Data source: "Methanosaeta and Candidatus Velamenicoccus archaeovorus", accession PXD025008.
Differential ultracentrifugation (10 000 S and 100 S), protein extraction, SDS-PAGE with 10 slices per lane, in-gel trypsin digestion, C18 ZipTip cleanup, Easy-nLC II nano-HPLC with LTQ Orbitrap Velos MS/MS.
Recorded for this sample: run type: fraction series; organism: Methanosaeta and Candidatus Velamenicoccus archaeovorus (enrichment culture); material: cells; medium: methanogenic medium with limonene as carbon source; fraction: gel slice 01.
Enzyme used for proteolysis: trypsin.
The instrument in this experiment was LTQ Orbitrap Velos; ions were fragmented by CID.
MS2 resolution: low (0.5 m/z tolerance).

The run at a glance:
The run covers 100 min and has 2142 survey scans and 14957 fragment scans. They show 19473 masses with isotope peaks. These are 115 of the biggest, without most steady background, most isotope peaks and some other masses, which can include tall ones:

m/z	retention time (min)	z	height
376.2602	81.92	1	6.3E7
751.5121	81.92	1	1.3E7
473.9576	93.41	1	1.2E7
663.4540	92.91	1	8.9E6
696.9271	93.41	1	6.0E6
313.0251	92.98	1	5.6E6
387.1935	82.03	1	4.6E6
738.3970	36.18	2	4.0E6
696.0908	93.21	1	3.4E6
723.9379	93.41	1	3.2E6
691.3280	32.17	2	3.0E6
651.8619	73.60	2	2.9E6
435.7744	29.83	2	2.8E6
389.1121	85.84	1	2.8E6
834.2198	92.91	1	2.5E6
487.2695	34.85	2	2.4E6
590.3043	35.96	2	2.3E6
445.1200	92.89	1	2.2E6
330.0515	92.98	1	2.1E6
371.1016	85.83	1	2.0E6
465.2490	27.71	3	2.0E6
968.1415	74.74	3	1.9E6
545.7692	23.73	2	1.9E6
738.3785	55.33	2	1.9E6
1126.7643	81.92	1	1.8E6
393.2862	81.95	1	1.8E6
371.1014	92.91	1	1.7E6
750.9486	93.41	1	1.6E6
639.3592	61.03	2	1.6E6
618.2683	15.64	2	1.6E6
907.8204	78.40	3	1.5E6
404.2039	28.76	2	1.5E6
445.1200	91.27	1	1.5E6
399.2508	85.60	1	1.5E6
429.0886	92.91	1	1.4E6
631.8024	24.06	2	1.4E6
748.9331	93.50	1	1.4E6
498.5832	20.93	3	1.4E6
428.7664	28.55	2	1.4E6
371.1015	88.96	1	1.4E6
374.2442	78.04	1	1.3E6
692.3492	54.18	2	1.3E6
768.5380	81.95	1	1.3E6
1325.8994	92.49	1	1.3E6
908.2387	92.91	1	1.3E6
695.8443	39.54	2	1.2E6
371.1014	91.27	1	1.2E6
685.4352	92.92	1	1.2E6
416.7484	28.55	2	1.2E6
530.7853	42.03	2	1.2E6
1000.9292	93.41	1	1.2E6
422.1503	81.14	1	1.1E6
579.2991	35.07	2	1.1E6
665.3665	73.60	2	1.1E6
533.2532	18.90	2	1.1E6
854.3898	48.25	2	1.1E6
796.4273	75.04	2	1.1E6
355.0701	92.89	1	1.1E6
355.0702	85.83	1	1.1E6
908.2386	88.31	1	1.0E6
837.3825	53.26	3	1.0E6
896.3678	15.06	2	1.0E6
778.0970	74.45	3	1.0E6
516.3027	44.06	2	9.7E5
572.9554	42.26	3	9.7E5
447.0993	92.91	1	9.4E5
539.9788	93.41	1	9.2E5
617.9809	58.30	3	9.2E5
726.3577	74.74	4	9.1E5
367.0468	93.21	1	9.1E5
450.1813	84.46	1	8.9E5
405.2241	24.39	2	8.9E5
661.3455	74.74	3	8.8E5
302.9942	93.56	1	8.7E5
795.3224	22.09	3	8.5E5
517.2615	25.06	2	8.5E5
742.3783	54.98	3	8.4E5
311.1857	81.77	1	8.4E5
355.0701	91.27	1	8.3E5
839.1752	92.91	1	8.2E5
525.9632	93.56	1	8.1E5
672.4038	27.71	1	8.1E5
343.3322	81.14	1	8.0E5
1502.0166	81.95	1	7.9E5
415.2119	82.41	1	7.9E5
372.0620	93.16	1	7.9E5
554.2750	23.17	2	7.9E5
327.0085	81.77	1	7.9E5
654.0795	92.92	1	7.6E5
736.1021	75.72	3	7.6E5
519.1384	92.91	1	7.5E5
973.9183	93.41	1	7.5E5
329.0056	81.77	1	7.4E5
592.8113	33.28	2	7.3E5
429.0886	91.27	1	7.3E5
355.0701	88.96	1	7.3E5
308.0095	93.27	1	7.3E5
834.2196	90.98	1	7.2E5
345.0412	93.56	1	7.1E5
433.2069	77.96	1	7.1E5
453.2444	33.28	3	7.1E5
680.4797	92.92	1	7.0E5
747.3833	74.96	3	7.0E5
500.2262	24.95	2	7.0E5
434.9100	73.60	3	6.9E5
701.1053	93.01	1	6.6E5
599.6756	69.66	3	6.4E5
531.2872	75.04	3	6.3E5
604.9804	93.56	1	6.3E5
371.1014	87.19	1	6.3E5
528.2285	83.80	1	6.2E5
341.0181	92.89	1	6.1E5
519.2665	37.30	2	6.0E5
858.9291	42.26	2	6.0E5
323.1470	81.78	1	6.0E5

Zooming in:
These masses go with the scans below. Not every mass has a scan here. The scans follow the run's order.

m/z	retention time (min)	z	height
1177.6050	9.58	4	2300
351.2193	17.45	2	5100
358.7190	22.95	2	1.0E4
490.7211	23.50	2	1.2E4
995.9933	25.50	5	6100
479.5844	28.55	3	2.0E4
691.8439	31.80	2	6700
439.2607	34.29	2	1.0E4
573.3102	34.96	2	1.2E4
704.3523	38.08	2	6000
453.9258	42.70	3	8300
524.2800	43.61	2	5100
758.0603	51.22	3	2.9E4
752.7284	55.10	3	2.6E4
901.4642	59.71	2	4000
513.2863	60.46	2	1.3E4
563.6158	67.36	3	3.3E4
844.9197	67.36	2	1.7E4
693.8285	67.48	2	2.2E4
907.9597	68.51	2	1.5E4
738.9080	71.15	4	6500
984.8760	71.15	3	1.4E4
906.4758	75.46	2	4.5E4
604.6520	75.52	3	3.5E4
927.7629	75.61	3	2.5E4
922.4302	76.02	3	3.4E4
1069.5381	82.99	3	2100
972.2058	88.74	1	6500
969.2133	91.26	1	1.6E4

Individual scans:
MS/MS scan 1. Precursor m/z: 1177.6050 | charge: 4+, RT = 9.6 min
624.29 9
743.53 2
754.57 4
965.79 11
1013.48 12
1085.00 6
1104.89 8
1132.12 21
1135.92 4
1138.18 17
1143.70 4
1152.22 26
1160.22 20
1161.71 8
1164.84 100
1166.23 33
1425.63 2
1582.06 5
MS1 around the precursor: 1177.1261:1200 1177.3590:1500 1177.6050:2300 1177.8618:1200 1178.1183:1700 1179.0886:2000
Sequence: unknown

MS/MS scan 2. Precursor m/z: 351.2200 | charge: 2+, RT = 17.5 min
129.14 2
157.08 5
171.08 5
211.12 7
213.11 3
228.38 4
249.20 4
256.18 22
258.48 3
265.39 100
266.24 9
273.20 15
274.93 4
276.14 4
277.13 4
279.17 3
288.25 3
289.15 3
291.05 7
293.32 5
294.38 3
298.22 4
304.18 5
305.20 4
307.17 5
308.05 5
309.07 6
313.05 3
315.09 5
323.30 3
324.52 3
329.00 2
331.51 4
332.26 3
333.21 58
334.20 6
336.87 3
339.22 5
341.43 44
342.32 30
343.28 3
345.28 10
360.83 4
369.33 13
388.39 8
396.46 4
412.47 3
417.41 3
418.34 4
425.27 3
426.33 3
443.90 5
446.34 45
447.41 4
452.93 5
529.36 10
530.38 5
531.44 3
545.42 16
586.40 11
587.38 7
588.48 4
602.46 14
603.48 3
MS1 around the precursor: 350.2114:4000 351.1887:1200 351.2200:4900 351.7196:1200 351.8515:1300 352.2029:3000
Sequence: VGVIGTR
Conf.: 98%
Not ruled out: none in contention
Fragment assignments: y2 276.14 | y3 333.21 | y4 446.34 | y5 545.42 | y5^2 273.20 | y6 602.46 | b3 256.18 | b4 369.33 | a2 129.14 | y4 13C 447.41 | y6 13C 603.48

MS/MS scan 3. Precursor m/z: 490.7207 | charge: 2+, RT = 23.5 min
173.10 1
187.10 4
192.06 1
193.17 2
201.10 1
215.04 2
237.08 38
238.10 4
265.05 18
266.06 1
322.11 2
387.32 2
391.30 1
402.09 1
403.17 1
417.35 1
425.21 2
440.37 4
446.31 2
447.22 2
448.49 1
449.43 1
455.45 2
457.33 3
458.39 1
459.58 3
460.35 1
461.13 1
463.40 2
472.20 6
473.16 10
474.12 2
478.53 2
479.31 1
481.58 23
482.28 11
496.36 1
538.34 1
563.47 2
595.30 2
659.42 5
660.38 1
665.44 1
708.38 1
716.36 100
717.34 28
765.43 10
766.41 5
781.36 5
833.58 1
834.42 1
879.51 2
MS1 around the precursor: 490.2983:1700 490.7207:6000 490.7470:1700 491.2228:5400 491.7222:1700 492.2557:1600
Sequence: TYGYAYDK
Conf.: 99%
Not ruled out: none in contention
Fragment assignments: y5 659.42 | y6 716.36 | y7 879.51 | y7^2 440.37 | b2 265.05 | a2 237.08 | a4 457.33 | prec-H2O^2 481.58 | y5 13C 660.38 | y6 13C 717.34

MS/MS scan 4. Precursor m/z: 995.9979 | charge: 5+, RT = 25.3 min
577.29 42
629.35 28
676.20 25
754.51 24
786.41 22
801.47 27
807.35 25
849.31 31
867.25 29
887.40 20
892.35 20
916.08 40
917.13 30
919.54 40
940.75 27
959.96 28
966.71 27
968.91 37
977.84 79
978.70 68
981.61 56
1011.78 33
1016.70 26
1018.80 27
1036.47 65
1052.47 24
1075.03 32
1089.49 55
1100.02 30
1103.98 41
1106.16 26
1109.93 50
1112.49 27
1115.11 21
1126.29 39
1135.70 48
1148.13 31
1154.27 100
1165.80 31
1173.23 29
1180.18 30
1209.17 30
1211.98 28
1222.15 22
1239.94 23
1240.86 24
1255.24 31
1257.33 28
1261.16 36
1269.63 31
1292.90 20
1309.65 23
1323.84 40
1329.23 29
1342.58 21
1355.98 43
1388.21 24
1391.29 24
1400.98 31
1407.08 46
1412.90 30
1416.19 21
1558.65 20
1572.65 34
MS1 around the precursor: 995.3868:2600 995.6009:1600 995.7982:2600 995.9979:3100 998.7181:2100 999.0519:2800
Sequence: not identified

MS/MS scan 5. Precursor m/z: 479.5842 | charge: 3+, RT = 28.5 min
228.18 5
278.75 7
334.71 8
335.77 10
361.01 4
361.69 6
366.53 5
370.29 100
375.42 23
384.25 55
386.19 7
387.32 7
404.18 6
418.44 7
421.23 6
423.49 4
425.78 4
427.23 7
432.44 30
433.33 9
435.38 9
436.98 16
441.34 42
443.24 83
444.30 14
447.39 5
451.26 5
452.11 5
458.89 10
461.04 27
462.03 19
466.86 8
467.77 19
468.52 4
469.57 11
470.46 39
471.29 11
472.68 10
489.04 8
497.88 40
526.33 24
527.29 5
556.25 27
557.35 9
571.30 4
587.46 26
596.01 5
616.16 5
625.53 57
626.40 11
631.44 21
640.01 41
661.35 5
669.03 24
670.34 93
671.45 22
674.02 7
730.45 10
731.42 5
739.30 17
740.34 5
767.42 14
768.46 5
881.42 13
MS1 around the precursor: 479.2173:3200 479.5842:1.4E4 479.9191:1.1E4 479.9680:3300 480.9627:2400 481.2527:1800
Sequence: SAFHQPVNIGNPR
Conf.: 99%
Not ruled out: none in contention
Fragment assignments: y3 386.19 | y5 556.25 | y5^2 278.75 | y6 670.34 | y6^2 335.77 | y11^2 640.01 | b5 571.30 | b6^2 334.71 | b7 767.42 | b7^2 384.25 | b8 881.42 | b8^2 441.34 | b10^2 526.33 | b7-H2O^2 375.42 | b8-H2O^2 432.44 | y4 or b4 443.24 | y9^2 or b9^2 497.88 | y5 13C 557.35 | y6 13C 671.45 | b7 13C 768.46

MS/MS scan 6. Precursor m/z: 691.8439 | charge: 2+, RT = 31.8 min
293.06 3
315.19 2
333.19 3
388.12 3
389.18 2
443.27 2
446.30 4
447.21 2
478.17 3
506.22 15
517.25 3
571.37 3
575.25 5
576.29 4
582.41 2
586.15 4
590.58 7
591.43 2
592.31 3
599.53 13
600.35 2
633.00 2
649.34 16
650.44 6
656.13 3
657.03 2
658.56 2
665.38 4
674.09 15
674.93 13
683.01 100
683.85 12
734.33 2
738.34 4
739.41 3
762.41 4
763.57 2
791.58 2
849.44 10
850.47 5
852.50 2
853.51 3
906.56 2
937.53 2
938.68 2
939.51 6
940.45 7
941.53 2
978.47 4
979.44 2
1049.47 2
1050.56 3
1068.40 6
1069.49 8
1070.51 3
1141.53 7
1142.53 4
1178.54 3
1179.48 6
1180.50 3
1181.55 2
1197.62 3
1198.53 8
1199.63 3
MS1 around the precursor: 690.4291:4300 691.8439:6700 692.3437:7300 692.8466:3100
Sequence: QLYESLGNTTEK
Conf.: 99%
Not ruled out: none in contention
Fragment assignments: y4 478.17 | y5 592.31 | y6 649.34 | y7 762.41 | y8 849.44 | y10 1141.53 | y10^2 571.37 | b6 734.33 | y5-NH3 575.25 | b3-NH3 388.12 | b4-NH3 517.25 | a4 506.22 | prec-H2O^2 683.01 | y6 13C 650.44 | y7 13C 763.57 | y8 13C 850.47 | y10 13C 1142.53

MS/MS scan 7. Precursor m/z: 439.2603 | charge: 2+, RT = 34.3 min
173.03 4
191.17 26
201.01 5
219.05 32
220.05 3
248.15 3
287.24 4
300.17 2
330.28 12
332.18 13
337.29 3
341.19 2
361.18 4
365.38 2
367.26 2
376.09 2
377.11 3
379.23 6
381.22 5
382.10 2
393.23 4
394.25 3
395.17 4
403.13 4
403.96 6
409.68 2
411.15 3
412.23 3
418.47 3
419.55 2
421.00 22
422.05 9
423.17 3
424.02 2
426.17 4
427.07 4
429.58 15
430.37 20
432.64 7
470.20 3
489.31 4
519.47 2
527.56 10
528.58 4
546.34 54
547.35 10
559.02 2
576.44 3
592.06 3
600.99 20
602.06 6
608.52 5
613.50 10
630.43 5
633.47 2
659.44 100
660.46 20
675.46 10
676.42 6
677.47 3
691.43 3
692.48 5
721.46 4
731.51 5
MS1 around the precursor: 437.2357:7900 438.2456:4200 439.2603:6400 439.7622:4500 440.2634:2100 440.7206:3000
Sequence: AFIGQLTK
Conf.: 99%
Not ruled out: none in contention
Fragment assignments: y2 248.15 | y5 546.34 | y6 659.44 | y6^2 330.28 | b2 219.05 | b3 332.18 | b6 630.43 | b7 731.51 | a2 191.17 | prec-H2O^2 430.37 | y5 13C 547.35 | y6 13C 660.46

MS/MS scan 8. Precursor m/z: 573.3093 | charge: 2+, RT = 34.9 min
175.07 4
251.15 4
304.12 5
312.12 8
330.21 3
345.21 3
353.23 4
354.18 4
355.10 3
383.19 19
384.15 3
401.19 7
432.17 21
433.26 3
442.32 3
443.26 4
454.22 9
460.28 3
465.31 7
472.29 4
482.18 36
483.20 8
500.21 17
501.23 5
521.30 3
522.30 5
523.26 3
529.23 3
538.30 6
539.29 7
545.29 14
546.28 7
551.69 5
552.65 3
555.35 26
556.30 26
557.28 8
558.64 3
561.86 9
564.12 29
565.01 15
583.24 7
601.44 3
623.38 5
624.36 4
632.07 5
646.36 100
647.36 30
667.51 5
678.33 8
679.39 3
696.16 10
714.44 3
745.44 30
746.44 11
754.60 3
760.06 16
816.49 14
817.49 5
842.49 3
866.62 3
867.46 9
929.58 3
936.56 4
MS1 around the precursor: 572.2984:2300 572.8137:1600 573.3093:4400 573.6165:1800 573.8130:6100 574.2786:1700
Sequence: ESLAVTIQER
Conf.: 99%
Not ruled out: none in contention
Fragment assignments: y1 175.07 | y2 304.12 | y3 432.17 | y4 545.29 | y5 646.36 | y6 745.44 | y7 816.49 | y8 929.58 | y8^2 465.31 | b3 330.21 | b4 401.19 | b5 500.21 | b6 601.44 | b7 714.44 | b8 842.49 | b3-H2O 312.12 | b4-H2O 383.19 | b5-H2O 482.18 | b6-H2O 583.24 | a5 472.29 | prec-H2O^2 564.12 | b4-H2O 13C 384.15 | y3 13C 433.26 | b5-H2O 13C 483.20 | b5 13C 501.23 | y4 13C 546.28 | y5 13C 647.36 | y6 13C 746.44 | y7 13C 817.49

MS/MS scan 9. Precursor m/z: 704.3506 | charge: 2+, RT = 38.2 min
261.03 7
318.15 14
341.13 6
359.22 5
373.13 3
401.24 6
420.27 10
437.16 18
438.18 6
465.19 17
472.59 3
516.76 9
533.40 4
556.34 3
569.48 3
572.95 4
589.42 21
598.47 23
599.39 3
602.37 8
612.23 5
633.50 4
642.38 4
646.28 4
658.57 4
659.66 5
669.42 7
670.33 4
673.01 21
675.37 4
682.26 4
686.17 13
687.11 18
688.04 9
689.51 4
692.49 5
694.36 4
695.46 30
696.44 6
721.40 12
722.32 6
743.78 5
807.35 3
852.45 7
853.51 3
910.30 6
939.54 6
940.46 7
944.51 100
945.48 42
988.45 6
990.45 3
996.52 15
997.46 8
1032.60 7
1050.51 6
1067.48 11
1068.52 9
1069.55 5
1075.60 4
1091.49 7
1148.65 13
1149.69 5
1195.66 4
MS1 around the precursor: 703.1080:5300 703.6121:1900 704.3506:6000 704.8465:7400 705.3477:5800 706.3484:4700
Sequence: VIQAGSMGMISEGK
Conf.: 99%
Not ruled out: none in contention
Fragment assignments: y4 420.27 | y5 533.40 | y7 721.40 | y8 852.45 | y9 939.54 | y10 996.52 | y11 1067.48 | y12 1195.66 | y12^2 598.47 | b3 341.13 | b6 556.34 | b10 988.45 | b11 1075.60 | y11-NH3 1050.51 | y12-H2O^2 589.42 | b7-H2O 669.42 | prec-H2O^2 695.46 | y7 13C 722.32 | y8 13C 853.51 | y10 13C 997.46 | y11 13C 1068.52

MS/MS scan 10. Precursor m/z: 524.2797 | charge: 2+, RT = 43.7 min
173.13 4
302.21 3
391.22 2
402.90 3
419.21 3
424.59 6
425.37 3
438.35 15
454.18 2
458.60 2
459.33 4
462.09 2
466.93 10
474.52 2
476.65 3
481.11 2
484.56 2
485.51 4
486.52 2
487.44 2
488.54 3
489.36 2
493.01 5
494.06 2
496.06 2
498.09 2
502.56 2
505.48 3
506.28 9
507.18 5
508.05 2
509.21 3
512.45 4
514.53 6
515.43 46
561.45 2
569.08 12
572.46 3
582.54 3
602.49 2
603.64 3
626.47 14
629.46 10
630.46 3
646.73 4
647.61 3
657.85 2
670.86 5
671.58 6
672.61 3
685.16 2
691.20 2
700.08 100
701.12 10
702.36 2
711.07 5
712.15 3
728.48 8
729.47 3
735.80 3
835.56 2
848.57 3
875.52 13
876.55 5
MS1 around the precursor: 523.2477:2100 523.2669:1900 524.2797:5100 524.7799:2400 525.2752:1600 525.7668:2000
Sequence: ATFVYATFK
Conf.: 98%
Not ruled out: none in contention
Fragment assignments: y5 629.46 | y6 728.48 | y7 875.52 | y7^2 438.35 | b2 173.13 | b4 419.21 | b3-H2O 302.21 | prec-H2O^2 515.43 | y5 13C 630.46 | y6 13C 729.47 | y7 13C 876.55

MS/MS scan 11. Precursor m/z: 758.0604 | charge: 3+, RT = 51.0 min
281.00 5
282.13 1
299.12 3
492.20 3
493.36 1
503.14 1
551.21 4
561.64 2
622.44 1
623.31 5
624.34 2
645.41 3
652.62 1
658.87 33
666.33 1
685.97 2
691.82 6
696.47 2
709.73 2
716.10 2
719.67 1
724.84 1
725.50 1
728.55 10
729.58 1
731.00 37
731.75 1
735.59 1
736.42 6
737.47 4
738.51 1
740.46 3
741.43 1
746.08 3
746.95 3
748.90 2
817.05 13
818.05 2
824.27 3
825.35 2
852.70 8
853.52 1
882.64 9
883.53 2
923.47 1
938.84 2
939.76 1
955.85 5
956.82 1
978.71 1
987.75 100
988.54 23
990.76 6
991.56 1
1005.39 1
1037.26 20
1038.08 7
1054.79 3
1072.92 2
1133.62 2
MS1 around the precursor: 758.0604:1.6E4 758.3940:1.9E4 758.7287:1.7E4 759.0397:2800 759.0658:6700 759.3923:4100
Sequence: QAVPLMITERPLVGTDM[Oxidation]EQK
Conf.: 99%
Not ruled out: none in contention
Fragment assignments: y4 551.21 | y7 824.27 | y10 1133.62 | y11^2 645.41 | y14^2 817.05 | y15^2 882.64 | y16^2 938.84 | y17^2 987.75 | y17^3 658.87 | y18^2 1037.26 | y18^3 691.82 | b3 299.12 | b3-H2O 281.00 | b6-NH3 623.31 | b7-NH3 736.42 | b16-H2O^2 852.70 | b6-NH3 13C 624.34 | b7-NH3 13C 737.47 | y7 13C 825.35

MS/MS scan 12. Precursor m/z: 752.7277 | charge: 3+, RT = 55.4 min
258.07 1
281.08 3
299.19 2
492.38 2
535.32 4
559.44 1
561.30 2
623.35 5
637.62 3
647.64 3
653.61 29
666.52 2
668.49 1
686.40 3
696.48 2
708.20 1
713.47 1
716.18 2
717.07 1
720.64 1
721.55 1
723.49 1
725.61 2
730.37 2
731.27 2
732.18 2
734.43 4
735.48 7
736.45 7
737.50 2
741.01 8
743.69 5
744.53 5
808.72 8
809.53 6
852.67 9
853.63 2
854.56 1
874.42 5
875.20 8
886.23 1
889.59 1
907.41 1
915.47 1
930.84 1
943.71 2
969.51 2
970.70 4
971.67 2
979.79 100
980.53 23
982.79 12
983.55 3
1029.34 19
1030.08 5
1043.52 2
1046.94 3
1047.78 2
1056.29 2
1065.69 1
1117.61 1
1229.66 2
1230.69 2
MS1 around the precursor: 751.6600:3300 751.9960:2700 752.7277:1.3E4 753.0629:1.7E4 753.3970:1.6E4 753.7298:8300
Against scan 11, the neutral mass is about 16.00 Da lighter. Shifted by that mass, divided by the ion's charge: that scan's y4 to 535.32, y11^2 to 637.62, y15^2 to 874.42, y17^2 to 979.79, y17^3 to 653.61.
Sequence: QAVPLMITERPLVGTDMEQK
Conf.: 99%
Not ruled out: none in contention
Fragment assignments: y4 535.32 | y11^2 637.62 | y15^2 874.42 | y17^2 979.79 | y17^3 653.61 | y18^2 1029.34 | y6-NH3 734.43 | y17-H2O^2 970.70 | b3-H2O 281.08 | b6-NH3 623.35 | b7-H2O 735.48 | b13-H2O^2 716.18 | b16-H2O^2 852.67 | b18-H2O^2 982.79 | y14^2 or y7 808.72

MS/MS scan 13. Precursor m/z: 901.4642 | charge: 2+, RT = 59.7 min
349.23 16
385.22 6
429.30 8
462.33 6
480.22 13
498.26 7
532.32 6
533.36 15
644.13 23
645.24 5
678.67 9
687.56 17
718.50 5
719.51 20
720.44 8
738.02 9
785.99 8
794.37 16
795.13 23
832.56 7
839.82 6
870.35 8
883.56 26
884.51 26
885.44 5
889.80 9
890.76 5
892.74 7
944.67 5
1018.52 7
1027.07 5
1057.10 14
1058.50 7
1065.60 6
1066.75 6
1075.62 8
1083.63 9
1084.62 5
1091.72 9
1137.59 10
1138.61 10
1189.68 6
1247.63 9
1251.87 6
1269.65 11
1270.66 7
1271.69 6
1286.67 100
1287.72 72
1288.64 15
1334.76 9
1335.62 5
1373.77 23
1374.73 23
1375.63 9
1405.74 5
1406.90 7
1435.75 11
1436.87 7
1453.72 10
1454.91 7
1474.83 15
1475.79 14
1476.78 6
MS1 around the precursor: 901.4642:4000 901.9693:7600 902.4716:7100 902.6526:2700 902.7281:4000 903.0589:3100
Sequence: ITITSPNGGEIWAISDK
Conf.: 90%
Not ruled out: none in contention
Fragment assignments: y3 349.23 | y4 462.33 | y5 533.36 | y6 719.51 | y7 832.56 | y9 1018.52 | y10 1075.62 | y11 1189.68 | y12 1286.67 | y12^2 644.13 | y13 1373.77 | y13^2 687.56 | y14 1474.83 | y14^2 738.02 | y15^2 794.37 | b4 429.30 | b11 1083.63 | b12 1269.65 | b14 1453.72 | y8-NH3 944.67 | y10-NH3 1058.50 | b5-H2O 498.26 | b11-H2O 1065.60 | b14-H2O 1435.75 | prec-H2O^2 892.74 | y6 13C 720.44 | b11 13C 1084.62 | b12 13C 1270.66 | y12 13C 1287.72 | y13 13C 1374.73 | b14 13C 1454.91 | y14 13C 1475.79

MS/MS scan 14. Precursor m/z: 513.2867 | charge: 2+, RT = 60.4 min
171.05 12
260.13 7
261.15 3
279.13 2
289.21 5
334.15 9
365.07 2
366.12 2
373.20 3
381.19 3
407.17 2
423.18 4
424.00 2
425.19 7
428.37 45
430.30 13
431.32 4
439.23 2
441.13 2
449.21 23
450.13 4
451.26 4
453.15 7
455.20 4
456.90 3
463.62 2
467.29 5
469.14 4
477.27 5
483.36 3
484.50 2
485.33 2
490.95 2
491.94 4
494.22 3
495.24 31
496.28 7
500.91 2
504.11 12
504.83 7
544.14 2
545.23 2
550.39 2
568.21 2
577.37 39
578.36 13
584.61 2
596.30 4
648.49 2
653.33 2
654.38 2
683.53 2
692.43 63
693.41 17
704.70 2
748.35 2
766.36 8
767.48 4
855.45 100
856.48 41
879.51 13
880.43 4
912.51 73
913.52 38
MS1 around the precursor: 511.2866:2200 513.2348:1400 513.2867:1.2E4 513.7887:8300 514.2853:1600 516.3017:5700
Sequence: LGYDFGLLK
Conf.: 99%
Not ruled out: none in contention
Fragment assignments: y2 260.13 | y3 373.20 | y4 430.30 | y5 577.37 | y5^2 289.21 | y6 692.43 | y7 855.45 | y7^2 428.37 | y8 912.51 | b2 171.05 | b3 334.15 | b4 449.21 | b5 596.30 | b6 653.33 | b7 766.36 | b8 879.51 | b7-H2O 748.35 | prec-H2O^2 504.11 | b4 13C 450.13 | y5 13C 578.36 | y6 13C 693.41 | b7 13C 767.48 | y7 13C 856.48 | b8 13C 880.43 | y8 13C 913.52

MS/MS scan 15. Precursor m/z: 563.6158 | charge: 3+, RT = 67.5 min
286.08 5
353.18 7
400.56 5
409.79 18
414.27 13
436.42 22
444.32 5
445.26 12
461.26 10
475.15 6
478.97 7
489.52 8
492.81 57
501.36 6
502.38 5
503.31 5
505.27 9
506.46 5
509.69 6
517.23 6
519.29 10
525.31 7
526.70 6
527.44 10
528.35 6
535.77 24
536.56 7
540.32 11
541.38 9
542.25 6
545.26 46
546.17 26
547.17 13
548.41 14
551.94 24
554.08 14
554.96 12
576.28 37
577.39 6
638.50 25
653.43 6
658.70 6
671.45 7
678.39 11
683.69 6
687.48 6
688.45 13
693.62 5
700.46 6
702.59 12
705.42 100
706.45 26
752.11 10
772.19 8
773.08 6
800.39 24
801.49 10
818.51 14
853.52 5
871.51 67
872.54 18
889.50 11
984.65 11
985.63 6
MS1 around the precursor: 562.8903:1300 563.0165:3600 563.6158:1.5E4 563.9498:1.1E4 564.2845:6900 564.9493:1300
Sequence: ADVQGSLEAIEDSLNK
Conf.: 99%
Not ruled out: none in contention
Fragment assignments: y4 461.26 | y5 576.28 | y6 705.42 | y7 818.51 | y7^2 409.79 | y8 889.50 | y8^2 445.26 | y12^2 638.50 | y13^2 702.59 | y14^2 752.11 | b3 286.08 | b4 414.27 | b7 671.45 | b9 871.51 | b10 984.65 | b10^2 492.81 | b15^2 772.19 | y4-NH3 444.32 | y6-H2O 687.48 | b6-H2O 540.32 | b7-H2O 653.43 | b9-H2O 853.52 | b11-H2O^2 548.41 | b9^2 or y8-H2O^2 436.42 | y5 13C 577.39 | y6 13C 706.45 | b9 13C 872.54 | b10 13C 985.63

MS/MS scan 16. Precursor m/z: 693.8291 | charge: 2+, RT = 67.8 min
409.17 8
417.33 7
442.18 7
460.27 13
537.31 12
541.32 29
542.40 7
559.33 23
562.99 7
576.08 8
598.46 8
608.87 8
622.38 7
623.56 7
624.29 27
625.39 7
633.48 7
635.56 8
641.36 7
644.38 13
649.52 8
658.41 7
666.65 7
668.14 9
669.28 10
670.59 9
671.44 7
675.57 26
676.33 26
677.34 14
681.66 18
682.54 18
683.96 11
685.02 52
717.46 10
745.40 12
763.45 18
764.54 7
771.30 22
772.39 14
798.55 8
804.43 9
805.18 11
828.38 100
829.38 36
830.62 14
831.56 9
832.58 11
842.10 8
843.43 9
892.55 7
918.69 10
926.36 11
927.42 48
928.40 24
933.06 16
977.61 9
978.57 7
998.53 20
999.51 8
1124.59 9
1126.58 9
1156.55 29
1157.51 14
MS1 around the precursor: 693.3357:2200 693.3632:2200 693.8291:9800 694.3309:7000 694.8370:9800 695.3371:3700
Sequence: VMGTAVGFSFFSH
Conf.: 99%
Not ruled out: none in contention
Fragment assignments: y4 537.31 | y5 624.29 | y6 771.30 | y7 828.38 | y8 927.42 | y9 998.53 | y11 1156.55 | y12^2 644.38 | b5 460.27 | b6 559.33 | b8 763.45 | b5-H2O 442.18 | b6-H2O 541.32 | b8-H2O 745.40 | b11-H2O 1126.58 | prec-H2O^2 685.02 | b6-H2O 13C 542.40 | y5 13C 625.39 | b8 13C 764.54 | y6 13C 772.39 | y7 13C 829.38 | y8 13C 928.40 | y9 13C 999.51 | y11 13C 1157.51

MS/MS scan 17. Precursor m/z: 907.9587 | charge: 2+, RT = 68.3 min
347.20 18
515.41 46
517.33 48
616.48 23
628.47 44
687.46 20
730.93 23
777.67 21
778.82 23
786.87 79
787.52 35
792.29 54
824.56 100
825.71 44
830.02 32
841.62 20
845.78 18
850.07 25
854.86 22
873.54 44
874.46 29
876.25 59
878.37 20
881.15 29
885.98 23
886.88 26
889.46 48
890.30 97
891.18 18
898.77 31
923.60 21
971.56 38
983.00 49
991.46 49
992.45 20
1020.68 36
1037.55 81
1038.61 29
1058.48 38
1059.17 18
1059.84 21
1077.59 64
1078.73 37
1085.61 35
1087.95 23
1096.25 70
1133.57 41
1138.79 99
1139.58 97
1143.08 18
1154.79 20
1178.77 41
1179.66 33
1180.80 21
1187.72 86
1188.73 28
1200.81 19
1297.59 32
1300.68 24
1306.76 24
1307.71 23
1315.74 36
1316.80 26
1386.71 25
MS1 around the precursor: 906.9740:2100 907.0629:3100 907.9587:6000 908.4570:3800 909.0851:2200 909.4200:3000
Sequence: IEWADDNM[Oxidation]PVLNLIR
Conf.: 99%
Not ruled out: none in contention
Fragment assignments: y4 515.41 | y5 628.47 | y7 824.56 | y8 971.56 | y9 1085.61 | y10 1200.81 | y11 1315.74 | y12 1386.71 | y13^2 786.87 | b8 991.46 | b11 1300.68 | prec-H2O^2 898.77 | y7 13C 825.71 | b8 13C 992.45 | y11 13C 1316.80

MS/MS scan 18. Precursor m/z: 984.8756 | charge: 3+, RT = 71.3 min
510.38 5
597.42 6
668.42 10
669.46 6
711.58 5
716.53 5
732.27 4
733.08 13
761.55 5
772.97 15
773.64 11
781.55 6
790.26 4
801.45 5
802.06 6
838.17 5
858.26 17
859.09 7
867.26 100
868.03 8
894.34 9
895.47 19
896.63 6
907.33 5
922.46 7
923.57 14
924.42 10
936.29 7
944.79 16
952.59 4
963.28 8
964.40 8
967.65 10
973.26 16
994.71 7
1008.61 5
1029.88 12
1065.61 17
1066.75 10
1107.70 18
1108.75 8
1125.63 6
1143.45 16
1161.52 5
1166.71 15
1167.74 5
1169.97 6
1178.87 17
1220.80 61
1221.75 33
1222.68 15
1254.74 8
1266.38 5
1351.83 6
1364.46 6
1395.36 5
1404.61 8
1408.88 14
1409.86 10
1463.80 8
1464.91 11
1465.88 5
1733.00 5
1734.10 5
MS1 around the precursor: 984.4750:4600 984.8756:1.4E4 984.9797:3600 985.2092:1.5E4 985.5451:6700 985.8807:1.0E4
Sequence: IIAQERPDALLPNLGGQTGLNLASSLYK
Conf.: 99%
Not ruled out: none in contention
Fragment assignments: y4 510.38 | y5 597.42 | y6 668.42 | y7 781.55 | y8 895.47 | y9 1008.61 | y10 1065.61 | y11 1166.71 | y13 1351.83 | y14 1408.88 | y15^2 761.55 | y17 1733.00 | y17^2 867.26 | b6 711.58 | b9 994.71 | b10 1107.70 | b11 1220.80 | b13^2 716.53 | b14^2 772.97 | b15^2 801.45 | b17^2 894.34 | b18^2 944.79 | b19^2 973.26 | b20^2 1029.88 | b22^2 1143.45 | b23^2 1178.87 | y17-H2O^2 858.26 | b8 or y18^2 923.57 | y6 13C 669.46 | y8 13C 896.63 | y10 13C 1066.75 | b10 13C 1108.75 | y11 13C 1167.74 | b11 13C 1221.75 | y14 13C 1409.86 | y17 13C 1734.10

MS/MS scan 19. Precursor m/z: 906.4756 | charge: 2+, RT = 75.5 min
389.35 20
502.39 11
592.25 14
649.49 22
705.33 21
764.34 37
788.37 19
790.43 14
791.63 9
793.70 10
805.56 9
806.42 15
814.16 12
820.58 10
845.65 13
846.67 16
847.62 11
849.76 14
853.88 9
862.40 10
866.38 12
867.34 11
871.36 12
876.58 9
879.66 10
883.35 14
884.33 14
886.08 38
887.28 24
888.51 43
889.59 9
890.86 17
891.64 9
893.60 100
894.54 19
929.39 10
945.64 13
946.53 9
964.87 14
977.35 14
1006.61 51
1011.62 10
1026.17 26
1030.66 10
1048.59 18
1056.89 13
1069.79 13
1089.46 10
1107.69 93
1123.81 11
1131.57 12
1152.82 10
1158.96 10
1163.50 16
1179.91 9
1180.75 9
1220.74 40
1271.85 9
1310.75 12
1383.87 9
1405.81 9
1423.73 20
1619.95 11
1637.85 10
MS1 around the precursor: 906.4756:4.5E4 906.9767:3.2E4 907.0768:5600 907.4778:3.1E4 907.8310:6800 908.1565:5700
Sequence: LAEDYLTLEDFLTIR
Conf.: 99%
Not ruled out: none in contention
Fragment assignments: y3 389.35 | y4 502.39 | y5 649.49 | y6 764.34 | y7 893.60 | y8 1006.61 | y9 1107.69 | y10 1220.74 | y11 1383.87 | b5 592.25 | b6 705.33 | b7 806.42 | b9 1048.59 | b10 1163.50 | b11 1310.75 | b12 1423.73 | b14 1637.85 | b7-H2O 788.37 | b9-H2O 1030.66 | b12-H2O 1405.81 | b14-H2O 1619.95 | y7 13C 894.54

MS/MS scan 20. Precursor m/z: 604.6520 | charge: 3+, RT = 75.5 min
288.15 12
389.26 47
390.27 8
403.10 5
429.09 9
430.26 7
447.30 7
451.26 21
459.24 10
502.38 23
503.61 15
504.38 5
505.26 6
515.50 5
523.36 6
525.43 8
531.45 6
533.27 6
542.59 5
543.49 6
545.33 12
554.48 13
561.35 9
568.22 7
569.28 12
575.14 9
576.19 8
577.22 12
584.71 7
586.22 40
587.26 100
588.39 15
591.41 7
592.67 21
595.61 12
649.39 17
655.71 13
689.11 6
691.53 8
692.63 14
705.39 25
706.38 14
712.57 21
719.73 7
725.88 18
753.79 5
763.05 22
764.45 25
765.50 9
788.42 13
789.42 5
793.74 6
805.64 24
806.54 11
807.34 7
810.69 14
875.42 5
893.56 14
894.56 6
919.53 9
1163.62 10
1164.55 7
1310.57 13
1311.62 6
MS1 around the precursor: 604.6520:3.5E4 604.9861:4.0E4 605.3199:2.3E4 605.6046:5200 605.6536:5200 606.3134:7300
Same neutral mass as scan 19, at another charge and at about the same time. The peaks in common include that scan's b6, b10, b11, y3, y4, y5, y6 and y7.
Sequence: LAEDYLTLEDFLTIR
Conf.: 99%
Not ruled out: none in contention
Fragment assignments: y2 288.15 | y3 389.26 | y4 502.38 | y5 649.39 | y6 764.45 | y7 893.56 | y7^2 447.30 | y9^2 554.48 | y11^2 692.63 | b4 429.09 | b6 705.39 | b8 919.53 | b10 1163.62 | b11 1310.57 | b11^2 655.71 | b12^2 712.57 | b13^2 763.05 | y9-H2O^2 545.33 | y13-H2O^2 805.64 | b7-H2O 788.42 | b8-H2O^2 451.26 | b14-H2O^2 810.69 | y3 13C 390.27 | b6 13C 706.38 | y6 13C 765.50 | b7-H2O 13C 789.42 | y7 13C 894.56 | b10 13C 1164.55 | b11 13C 1311.62

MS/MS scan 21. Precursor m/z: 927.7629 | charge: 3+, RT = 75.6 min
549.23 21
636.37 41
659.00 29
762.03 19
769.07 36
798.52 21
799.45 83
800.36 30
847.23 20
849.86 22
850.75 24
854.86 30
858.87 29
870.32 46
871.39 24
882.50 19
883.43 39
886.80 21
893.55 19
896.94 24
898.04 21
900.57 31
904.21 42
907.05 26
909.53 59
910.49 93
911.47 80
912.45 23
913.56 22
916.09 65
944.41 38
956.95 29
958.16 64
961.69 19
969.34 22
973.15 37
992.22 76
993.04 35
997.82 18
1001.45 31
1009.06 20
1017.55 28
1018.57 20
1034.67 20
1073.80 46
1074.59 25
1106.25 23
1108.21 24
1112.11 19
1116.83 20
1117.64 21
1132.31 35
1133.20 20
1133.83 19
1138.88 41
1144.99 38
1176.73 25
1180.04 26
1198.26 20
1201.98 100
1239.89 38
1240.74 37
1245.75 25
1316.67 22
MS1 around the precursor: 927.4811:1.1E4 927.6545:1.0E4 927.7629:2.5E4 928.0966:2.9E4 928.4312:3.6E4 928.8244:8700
Sequence: ESIVM[Oxidation]DPTTAALAYGLDFAYSNMER
Conf.: 90%
Not ruled out: none in contention
Fragment assignments: y4 549.23 | y5 636.37 | y6 799.45 | y7 870.32 | y8 1017.55 | y9 1132.31 | y18^2 997.82 | b13 1316.67 | b13^2 659.00 | b19^2 992.22 | b20^2 1073.80 | b21^2 1116.83 | b23^2 1239.89 | b21-H2O^2 1108.21 | b15^2 or y13^2 769.07 | b12 or y10 1245.75 | y6 13C 800.36 | y8 13C 1018.57 | y9 13C 1133.20

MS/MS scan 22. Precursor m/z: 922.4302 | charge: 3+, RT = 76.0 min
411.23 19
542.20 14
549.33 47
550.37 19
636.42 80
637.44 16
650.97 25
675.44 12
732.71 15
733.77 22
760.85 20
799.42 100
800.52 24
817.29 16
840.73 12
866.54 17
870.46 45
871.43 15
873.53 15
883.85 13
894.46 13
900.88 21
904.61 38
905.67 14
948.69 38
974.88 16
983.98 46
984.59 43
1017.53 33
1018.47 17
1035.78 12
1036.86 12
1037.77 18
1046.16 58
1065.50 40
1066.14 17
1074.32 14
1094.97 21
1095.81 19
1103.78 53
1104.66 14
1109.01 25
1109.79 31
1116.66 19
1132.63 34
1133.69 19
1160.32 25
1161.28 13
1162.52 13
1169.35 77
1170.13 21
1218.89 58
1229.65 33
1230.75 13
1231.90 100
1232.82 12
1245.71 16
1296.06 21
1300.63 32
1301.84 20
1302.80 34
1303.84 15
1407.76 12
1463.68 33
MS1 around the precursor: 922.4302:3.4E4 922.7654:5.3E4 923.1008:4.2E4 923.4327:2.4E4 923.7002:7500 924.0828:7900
Compared with scan 21, this peptide measures about 16.00 Da lighter. Shared peaks include that scan's y4, y5, y6, y7, y8 and y9. Moved by the same mass, divided by the ion's charge: that scan's b13 to 1300.63, b13^2 to 650.97, b19^2 to 983.98, b20^2 to 1065.50, b21^2 to 1109.01.
Sequence: ESIVMDPTTAALAYGLDFAYSNMER
Conf.: 99%
Not ruled out: none in contention
Fragment assignments: y4 549.33 | y5 636.42 | y6 799.42 | y7 870.46 | y8 1017.53 | y9 1132.63 | y10 1245.71 | y11 1302.80 | y12^2 733.77 | y19^2 1046.16 | y20^2 1103.78 | y21^2 1169.35 | y22^2 1218.89 | b6 675.44 | b8 873.53 | b11 1116.66 | b12 1229.65 | b13 1300.63 | b13^2 650.97 | b14 1463.68 | b14^2 732.71 | b15^2 760.85 | b18^2 948.69 | b19^2 983.98 | b20^2 1065.50 | b21^2 1109.01 | b23^2 1231.90 | b24^2 1296.06 | b4-H2O 411.23 | y4 13C 550.37 | y5 13C 637.44 | y6 13C 800.52 | y7 13C 871.43 | y8 13C 1018.47 | y9 13C 1133.69 | b12 13C 1230.75 | y11 13C 1303.84

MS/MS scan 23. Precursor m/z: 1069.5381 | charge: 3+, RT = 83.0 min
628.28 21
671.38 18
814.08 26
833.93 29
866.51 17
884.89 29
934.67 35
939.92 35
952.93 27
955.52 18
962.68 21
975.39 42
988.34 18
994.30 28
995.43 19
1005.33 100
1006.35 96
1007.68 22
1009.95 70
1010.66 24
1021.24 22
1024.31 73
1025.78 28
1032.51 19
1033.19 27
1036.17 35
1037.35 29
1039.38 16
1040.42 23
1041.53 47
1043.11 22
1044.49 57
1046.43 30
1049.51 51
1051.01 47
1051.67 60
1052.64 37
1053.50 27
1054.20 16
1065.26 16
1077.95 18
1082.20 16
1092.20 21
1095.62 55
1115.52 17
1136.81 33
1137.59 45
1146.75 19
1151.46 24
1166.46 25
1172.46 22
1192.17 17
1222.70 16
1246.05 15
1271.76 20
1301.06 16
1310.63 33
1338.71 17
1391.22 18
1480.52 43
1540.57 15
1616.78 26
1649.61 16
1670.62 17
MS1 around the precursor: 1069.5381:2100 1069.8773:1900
Sequence: none found

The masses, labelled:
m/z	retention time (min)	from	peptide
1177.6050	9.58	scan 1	unassigned
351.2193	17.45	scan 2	VGVIGTR
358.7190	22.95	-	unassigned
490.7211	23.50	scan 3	TYGYAYDK
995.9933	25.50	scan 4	unassigned
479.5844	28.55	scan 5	SAFHQPVNIGNPR
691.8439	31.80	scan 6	QLYESLGNTTEK
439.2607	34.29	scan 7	AFIGQLTK
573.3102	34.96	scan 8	ESLAVTIQER
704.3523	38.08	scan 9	VIQAGSMGMISEGK
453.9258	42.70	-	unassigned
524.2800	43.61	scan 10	ATFVYATFK
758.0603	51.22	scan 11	QAVPLMITERPLVGTDM[Oxidation]EQK
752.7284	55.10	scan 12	QAVPLMITERPLVGTDMEQK
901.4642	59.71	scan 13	ITITSPNGGEIWAISDK
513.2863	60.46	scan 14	LGYDFGLLK
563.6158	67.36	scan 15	ADVQGSLEAIEDSLNK
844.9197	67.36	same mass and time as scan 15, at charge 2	ADVQGSLEAIEDSLNK
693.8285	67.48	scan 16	VMGTAVGFSFFSH
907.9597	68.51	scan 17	IEWADDNM[Oxidation]PVLNLIR
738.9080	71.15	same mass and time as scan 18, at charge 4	IIAQERPDALLPNLGGQTGLNLASSLYK
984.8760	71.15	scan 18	IIAQERPDALLPNLGGQTGLNLASSLYK
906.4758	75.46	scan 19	LAEDYLTLEDFLTIR
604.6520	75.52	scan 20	LAEDYLTLEDFLTIR
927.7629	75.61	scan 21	ESIVM[Oxidation]DPTTAALAYGLDFAYSNMER
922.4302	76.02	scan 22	ESIVMDPTTAALAYGLDFAYSNMER
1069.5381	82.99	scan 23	unassigned
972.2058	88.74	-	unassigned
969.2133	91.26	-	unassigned